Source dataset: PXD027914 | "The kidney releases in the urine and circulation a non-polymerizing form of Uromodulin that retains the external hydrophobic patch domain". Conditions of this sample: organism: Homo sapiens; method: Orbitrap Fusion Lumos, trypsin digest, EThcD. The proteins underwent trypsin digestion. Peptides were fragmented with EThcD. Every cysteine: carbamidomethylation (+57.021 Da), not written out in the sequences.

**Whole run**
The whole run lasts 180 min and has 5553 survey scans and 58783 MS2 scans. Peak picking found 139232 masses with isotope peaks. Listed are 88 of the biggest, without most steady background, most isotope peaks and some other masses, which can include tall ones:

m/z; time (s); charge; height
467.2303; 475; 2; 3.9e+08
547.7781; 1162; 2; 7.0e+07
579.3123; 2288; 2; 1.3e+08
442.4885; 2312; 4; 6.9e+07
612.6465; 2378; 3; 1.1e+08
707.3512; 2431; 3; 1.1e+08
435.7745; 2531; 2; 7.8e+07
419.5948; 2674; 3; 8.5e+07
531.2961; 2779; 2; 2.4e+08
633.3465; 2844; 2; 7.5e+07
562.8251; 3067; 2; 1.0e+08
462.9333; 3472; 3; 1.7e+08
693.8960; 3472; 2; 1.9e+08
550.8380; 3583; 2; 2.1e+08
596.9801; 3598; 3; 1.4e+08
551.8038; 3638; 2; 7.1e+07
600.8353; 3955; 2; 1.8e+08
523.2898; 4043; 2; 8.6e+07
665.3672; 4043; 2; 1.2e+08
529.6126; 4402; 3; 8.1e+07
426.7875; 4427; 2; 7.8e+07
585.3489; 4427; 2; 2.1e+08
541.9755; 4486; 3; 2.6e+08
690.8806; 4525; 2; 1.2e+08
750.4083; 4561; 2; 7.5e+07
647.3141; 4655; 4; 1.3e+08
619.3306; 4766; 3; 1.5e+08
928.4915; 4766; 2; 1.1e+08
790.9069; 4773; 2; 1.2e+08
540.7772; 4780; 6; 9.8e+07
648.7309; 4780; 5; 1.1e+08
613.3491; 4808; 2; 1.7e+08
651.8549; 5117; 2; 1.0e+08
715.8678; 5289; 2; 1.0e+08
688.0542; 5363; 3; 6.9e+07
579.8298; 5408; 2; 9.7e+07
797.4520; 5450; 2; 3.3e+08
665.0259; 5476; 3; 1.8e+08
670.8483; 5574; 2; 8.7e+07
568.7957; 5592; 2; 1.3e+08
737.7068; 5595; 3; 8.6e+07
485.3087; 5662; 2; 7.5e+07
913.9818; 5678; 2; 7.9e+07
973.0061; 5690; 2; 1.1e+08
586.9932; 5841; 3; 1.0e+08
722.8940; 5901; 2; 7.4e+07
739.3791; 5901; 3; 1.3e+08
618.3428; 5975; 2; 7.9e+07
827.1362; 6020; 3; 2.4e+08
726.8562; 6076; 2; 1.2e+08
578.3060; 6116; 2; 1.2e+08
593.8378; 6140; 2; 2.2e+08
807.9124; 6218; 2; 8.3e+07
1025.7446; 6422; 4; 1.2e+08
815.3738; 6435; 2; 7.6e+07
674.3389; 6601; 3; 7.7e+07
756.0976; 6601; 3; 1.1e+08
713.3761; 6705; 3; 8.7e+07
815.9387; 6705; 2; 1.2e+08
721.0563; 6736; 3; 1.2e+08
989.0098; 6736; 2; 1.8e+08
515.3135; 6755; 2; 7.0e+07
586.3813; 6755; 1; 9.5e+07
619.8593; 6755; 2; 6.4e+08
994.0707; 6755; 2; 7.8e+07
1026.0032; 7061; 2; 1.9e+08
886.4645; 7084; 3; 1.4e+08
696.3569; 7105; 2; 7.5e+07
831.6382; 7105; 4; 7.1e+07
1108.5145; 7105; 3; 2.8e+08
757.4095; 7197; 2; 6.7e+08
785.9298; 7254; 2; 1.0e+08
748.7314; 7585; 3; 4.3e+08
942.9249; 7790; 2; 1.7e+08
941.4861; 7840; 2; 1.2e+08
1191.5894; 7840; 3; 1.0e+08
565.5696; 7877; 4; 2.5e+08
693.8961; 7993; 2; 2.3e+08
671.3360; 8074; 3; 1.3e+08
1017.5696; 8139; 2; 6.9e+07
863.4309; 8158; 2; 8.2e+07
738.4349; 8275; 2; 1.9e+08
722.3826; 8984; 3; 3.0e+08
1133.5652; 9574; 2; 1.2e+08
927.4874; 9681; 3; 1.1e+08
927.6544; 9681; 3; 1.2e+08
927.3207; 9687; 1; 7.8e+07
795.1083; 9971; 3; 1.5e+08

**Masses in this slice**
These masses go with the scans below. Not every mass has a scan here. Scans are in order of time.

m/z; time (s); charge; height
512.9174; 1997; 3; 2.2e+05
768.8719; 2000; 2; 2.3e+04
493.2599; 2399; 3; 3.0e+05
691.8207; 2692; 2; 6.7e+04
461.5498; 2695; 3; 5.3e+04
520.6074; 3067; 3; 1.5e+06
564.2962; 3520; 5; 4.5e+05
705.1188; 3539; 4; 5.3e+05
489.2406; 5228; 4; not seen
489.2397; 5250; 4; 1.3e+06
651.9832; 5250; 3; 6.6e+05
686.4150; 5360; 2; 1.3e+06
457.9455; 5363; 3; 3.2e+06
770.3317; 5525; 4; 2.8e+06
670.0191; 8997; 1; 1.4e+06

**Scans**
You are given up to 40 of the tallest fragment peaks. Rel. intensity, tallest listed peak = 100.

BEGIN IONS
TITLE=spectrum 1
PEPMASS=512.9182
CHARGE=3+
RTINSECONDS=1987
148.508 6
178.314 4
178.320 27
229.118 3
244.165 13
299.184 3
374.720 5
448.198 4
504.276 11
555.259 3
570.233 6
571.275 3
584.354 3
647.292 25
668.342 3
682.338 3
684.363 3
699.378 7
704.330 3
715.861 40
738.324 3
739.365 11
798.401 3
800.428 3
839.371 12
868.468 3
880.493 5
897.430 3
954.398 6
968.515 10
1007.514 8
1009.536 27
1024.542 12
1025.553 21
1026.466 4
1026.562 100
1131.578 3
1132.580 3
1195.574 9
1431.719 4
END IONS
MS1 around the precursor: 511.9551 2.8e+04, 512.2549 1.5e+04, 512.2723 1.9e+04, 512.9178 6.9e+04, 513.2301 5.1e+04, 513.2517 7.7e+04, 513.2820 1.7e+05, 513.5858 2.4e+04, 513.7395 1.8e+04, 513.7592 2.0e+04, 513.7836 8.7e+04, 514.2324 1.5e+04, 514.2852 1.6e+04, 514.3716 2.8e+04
Candidates:
1. CGATYAPTDLKDPK 0.99
Peak labels: y2 = 244.165, z5 = 584.354, z6 = 699.378, z7 = 800.428, z9 = 968.515, z10 = 1131.578, b12(2+) = 647.292, c5 = 570.233, c7 = 738.324, c8 = 839.371, c9 = 954.398, c11 = 1195.574, c13(2+) = 704.330, z10+1 = 1132.580

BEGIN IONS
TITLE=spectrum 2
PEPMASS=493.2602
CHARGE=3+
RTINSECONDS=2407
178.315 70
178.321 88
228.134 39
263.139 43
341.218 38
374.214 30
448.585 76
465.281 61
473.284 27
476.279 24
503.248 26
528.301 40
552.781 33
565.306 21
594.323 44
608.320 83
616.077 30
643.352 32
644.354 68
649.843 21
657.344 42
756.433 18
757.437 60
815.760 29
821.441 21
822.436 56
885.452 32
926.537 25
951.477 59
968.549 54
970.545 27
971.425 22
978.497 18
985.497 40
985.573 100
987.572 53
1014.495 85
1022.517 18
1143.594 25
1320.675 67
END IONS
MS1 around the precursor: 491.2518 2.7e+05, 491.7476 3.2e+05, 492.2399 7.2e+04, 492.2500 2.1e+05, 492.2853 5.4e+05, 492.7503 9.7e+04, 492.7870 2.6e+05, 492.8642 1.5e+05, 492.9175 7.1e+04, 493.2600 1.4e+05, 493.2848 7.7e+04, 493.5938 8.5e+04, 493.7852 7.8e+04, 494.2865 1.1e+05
Candidates:
1. YVGKELDEAVAQR 0.99
Peak labels: y3 = 374.214, y4 = 473.284, y11(2+) = 608.320, z5 = 528.301, z6 = 657.344, z8 = 885.452, z9 = 1014.495, z12(2+) = 649.843, b2 = 263.139, b9(2+) = 503.248, b10(2+) = 552.781, c4 = 465.281, c5 = 594.323, c7 = 822.436, c8 = 951.477, c9 = 1022.517, c12 = 1320.675, z10+1 = 1143.594

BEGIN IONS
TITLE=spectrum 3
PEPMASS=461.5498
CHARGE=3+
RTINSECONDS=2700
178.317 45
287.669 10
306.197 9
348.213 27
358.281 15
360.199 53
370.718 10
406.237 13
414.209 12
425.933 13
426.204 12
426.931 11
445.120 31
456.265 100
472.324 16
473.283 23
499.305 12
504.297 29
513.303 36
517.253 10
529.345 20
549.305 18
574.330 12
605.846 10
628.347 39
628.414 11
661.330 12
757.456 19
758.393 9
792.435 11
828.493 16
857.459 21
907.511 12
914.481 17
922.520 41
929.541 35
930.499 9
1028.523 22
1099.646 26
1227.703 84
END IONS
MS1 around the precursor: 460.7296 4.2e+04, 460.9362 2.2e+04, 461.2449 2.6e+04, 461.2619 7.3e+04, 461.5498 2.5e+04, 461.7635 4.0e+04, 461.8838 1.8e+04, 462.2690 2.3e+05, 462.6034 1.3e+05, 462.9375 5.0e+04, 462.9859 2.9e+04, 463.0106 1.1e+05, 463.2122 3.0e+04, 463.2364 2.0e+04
Candidates:
1. HDSGDPIQWAEK 0.90
Peak labels: y5 = 661.330, z4 = 517.253, z6 = 758.393
Likely interfering peptide: IKVNGVEATLGQR, 3+, precursor 462.27. Ions: y3 = 360.199, y4 = 473.283, y5 = 574.330, y9 = 930.499

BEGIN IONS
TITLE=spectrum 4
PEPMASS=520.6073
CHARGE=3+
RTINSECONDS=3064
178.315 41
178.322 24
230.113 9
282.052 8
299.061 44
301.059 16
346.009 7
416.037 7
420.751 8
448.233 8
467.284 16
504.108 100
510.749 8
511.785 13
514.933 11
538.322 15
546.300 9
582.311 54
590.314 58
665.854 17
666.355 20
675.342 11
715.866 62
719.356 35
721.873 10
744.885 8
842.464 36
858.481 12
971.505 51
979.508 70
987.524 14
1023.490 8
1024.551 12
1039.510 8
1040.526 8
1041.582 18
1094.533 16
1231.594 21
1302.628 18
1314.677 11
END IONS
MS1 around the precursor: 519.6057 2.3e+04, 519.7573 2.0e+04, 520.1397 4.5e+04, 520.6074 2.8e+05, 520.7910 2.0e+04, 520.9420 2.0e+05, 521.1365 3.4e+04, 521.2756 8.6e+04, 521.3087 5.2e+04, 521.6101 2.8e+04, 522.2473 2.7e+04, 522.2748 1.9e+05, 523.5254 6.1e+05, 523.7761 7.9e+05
Candidates:
1. TQLTEEIFDHAKK 0.99
Peak labels: y7 = 858.481, y8 = 987.524, y11(2+) = 665.854, z4 = 467.284, z5 = 582.311, z7 = 842.464, z8 = 971.505, z11 = 1314.677, z12(2+) = 721.873, b2 = 230.113, c5 = 590.314, c6 = 719.356, c8 = 979.508, c9 = 1094.533, c10 = 1231.594, c11 = 1302.628, c12(2+) = 715.866, precursor-17(3+) = 514.933, y11(2+) isotope = 666.355

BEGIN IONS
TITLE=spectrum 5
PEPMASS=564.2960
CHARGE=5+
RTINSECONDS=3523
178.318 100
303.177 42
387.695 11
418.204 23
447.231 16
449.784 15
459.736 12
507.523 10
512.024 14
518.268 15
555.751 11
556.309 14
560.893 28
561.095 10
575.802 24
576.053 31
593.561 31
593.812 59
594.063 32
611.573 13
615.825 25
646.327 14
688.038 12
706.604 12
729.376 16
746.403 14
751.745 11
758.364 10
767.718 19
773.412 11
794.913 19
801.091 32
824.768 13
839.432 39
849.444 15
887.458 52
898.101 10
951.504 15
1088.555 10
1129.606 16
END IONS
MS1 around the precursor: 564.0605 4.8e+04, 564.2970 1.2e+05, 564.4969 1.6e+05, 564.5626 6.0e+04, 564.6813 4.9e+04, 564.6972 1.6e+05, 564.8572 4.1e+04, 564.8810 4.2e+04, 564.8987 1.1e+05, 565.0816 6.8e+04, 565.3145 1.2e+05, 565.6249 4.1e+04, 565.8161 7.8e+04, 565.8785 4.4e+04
Candidates:
1. REDKPTSSKPSAPFITSTLQQAASNR 0.90
Peak labels: y4 = 447.231, y5 = 518.268, y6 = 646.327, y7(2+) = 387.695, z7 = 758.364, z15(2+) = 794.913, z21(2+) = 1088.555, z23(3+) = 801.091, z24(3+) = 839.432, c2 = 303.177, c3 = 418.204, c8(2+) = 459.736, c11(2+) = 615.825, c14(2+) = 773.412, c24(3+) = 849.444, precursor-17(5+) = 560.893, precursor-17(5+) isotope = 561.095

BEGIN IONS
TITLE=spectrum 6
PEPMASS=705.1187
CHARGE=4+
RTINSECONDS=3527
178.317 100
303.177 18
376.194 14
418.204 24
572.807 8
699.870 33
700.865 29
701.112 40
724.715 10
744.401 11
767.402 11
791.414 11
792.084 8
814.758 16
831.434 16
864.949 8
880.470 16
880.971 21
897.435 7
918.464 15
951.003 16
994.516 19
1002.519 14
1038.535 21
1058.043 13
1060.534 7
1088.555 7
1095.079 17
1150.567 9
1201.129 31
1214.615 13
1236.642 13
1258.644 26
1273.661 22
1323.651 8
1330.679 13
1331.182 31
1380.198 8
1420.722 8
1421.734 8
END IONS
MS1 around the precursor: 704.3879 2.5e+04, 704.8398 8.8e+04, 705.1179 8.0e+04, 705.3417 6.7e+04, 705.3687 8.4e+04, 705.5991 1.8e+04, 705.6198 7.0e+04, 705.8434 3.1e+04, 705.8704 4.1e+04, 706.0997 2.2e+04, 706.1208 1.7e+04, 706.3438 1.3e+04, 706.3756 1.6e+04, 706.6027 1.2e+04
Same neutral mass as scan 5, in a different charge state and at about the same time. Shared peaks include scan 5's c2, c3 and z21(2+).
Candidates:
1. REDKPTSSKPSAPFITSTLQQAASNR 0.99
Peak labels: y3 = 376.194, y14(2+) = 767.402, y19(2+) = 1002.519, y25(2+) = 1331.182, z12 = 1273.661, z13 = 1420.722, z18(2+) = 951.003, z19(2+) = 994.516, z21(2+) = 1088.555, z23(2+) = 1201.129, z24(2+) = 1258.644, b20(3+) = 724.715, b23(3+) = 814.758, c2 = 303.177, c3 = 418.204, c6 = 744.401, c7 = 831.434, c8 = 918.464, c13(2+) = 699.870, c16(2+) = 880.470, c20(2+) = 1095.079, c25(2+) = 1330.679, z10+1 = 1060.534, z13+1 = 1421.734, precursor-17(4+) = 700.865, precursor-17(4+) isotope = 701.112, c16(2+) isotope = 880.971

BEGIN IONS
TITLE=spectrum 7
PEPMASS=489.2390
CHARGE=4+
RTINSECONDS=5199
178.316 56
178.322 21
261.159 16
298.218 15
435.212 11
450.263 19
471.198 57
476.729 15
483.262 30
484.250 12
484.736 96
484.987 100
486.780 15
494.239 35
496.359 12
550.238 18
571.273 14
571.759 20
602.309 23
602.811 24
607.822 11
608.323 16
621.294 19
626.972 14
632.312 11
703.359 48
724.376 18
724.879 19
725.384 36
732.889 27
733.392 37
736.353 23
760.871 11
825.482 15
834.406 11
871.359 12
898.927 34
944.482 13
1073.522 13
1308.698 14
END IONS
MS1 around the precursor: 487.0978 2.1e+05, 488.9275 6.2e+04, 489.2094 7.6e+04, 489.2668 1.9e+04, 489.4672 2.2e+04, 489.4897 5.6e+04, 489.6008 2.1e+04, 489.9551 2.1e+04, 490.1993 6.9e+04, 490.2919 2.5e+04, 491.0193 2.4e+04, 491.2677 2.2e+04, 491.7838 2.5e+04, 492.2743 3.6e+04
Candidates:
1. ELSHVFVDEGFKDFER 0.99
Peak labels: y9(2+) = 571.759, y10(2+) = 621.294, y14(3+) = 571.273, z3 = 435.212, z4 = 550.238, z12(2+) = 736.353, c4 = 484.250, c8 = 944.482, c9 = 1073.522, c12(2+) = 703.359, c13(2+) = 760.871, c14(2+) = 834.406, c15(2+) = 898.927, precursor-18(4+) = 484.736, precursor-18(4+) isotope = 484.987

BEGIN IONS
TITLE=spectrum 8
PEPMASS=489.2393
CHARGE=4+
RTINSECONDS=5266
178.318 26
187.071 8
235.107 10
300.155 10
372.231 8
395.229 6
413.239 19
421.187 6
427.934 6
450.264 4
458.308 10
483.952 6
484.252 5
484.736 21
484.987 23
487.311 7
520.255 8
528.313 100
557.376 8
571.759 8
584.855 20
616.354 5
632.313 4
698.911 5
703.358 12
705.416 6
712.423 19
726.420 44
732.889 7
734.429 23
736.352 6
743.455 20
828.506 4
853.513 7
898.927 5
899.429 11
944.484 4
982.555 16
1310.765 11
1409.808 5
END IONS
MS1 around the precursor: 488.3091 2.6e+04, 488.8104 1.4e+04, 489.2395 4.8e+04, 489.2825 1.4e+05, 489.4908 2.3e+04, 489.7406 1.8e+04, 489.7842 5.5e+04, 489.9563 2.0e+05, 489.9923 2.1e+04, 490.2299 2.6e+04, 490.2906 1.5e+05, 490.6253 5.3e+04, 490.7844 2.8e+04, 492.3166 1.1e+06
The same precursor as scan 7. Shared peaks include scan 7's c4, c8, c12(2+), c15(2+), y9(2+) and z12(2+).
Candidates:
1. ELSHVFVDEGFKDFER 0.90
Peak labels: y7(3+) = 300.155, y9(2+) = 571.759, z12(2+) = 736.352, c4 = 484.252, c8 = 944.484, c12(2+) = 703.358, c15(2+) = 898.927, precursor-18(4+) = 484.736, precursor-17(4+) = 484.987
Likely interfering peptide: YAWVVALR, 2+, precursor 489.28. Ions: b2 = 235.107, b3 = 421.187, y4 = 458.308, b4 = 520.255, y5 = 557.376, y6 = 743.455

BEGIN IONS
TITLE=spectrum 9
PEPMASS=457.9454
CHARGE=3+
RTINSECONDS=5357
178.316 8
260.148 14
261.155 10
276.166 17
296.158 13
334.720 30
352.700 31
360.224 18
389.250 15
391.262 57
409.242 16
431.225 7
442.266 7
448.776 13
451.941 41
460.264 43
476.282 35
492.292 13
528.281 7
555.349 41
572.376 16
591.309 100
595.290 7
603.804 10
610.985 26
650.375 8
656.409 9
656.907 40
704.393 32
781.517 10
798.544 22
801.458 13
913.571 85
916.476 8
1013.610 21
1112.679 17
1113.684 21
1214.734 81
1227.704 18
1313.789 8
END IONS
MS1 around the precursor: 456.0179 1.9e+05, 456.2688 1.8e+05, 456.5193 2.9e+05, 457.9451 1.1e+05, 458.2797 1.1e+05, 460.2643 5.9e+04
Candidates:
1. KDVVILLDSITR 0.99
Peak labels: y2 = 276.166, y3 = 389.250, y4 = 476.282, y5 = 591.309, y5(2+) = 296.158, y6 = 704.393, y6(2+) = 352.700, y7(2+) = 409.242, z2 = 260.148, z4 = 460.264, z7 = 801.458, z9 = 1013.610, z10 = 1112.679, z11 = 1227.704, b4 = 442.266, b5 = 555.349, b6(2+) = 334.720, b7 = 781.517, b7(2+) = 391.262, b8(2+) = 448.776, b9(2+) = 492.292, c2 = 261.155, c3 = 360.224, c5 = 572.376, c7 = 798.544, c8 = 913.571, c10 = 1113.684, c11 = 1214.734, precursor-18(3+) = 451.941

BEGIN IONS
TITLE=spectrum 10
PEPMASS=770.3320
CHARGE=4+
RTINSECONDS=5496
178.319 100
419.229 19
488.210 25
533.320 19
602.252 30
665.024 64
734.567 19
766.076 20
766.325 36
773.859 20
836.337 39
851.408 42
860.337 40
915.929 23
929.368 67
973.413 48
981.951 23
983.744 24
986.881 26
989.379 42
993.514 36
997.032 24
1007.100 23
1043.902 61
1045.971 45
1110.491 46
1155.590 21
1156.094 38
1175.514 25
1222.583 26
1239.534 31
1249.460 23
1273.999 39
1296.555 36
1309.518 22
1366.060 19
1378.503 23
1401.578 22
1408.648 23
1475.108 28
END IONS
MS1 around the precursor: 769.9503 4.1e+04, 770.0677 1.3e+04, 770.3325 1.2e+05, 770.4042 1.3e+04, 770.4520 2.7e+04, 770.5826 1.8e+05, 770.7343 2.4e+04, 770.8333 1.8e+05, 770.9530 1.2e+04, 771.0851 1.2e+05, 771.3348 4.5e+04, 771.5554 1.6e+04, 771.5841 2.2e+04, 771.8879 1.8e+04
Candidates:
1. GSNPDNEEEEMERHADDNEP[Oxidation]FAALAFK 0.99
Peak labels: z5 = 533.320, z9 = 993.514, z11 = 1222.583, z13 = 1408.648, z15(2+) = 851.408, z16(2+) = 915.929, z18(2+) = 1045.971, z19(2+) = 1110.491, z21(2+) = 1239.534, z22(2+) = 1296.555, z25(3+) = 973.413, c5 = 488.210, c6 = 602.252, c8 = 860.337, c9 = 989.379, c11 = 1249.460, c12 = 1378.503, c14(2+) = 836.337, c16(2+) = 929.368, c17(2+) = 986.881, c18(2+) = 1043.902, c22(2+) = 1273.999, c23(2+) = 1309.518, c24(2+) = 1366.060, c25(2+) = 1401.578, c26(2+) = 1475.108, c26(3+) = 983.744, precursor-17(4+) = 766.076, precursor-17(4+) isotope = 766.325

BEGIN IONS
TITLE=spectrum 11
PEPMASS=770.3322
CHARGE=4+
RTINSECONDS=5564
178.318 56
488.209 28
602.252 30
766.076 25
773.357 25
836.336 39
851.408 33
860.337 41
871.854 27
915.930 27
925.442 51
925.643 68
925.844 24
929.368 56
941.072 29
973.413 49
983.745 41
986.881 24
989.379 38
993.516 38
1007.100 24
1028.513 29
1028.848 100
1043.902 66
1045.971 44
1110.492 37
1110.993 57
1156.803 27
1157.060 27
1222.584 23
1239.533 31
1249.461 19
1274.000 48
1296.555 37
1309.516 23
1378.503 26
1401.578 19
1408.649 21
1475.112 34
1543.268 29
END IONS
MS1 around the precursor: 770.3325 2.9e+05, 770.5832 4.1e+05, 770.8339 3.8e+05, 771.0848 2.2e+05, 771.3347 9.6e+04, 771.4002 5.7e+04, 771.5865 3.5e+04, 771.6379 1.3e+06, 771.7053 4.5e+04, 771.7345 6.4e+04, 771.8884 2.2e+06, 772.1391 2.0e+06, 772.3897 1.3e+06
The same precursor as scan 10. Shared peaks include that scan's z13, z15(2+), z16(2+), z18(2+), z19(2+), z21(2+), z22(2+) and z25(3+).
Candidates:
1. GSNPDNEEEEMERHADDNEP[Oxidation]FAALAFK 0.99
Peak labels: z9 = 993.516, z11 = 1222.584, z13 = 1408.649, z14(2+) = 773.357, z15(2+) = 851.408, z16(2+) = 915.930, z18(2+) = 1045.971, z19(2+) = 1110.492, z21(2+) = 1239.533, z22(2+) = 1296.555, z25(3+) = 973.413, c5 = 488.209, c6 = 602.252, c8 = 860.337, c9 = 989.379, c11 = 1249.461, c12 = 1378.503, c14(2+) = 836.336, c15(2+) = 871.854, c16(2+) = 929.368, c17(2+) = 986.881, c18(2+) = 1043.902, c22(2+) = 1274.000, c23(2+) = 1309.516, c25(2+) = 1401.578, c26(2+) = 1475.112, c26(3+) = 983.745, precursor-17(4+) = 766.076, z19(2+) isotope = 1110.993

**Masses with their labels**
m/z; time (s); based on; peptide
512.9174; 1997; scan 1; CGATYAPTDLKDPK
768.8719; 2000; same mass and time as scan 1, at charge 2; CGATYAPTDLKDPK
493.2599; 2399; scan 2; YVGKELDEAVAQR
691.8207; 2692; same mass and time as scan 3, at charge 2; HDSGDPIQWAEK
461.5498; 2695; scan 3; HDSGDPIQWAEK
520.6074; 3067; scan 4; TQLTEEIFDHAKK
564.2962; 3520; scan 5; REDKPTSSKPSAPFITSTLQQAASNR
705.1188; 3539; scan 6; REDKPTSSKPSAPFITSTLQQAASNR
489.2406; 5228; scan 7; ELSHVFVDEGFKDFER
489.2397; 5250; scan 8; ELSHVFVDEGFKDFER
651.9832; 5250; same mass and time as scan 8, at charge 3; ELSHVFVDEGFKDFER
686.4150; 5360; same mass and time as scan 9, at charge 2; KDVVILLDSITR
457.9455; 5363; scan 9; KDVVILLDSITR
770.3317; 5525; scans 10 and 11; GSNPDNEEEEMERHADDNEP[Oxidation]FAALAFK
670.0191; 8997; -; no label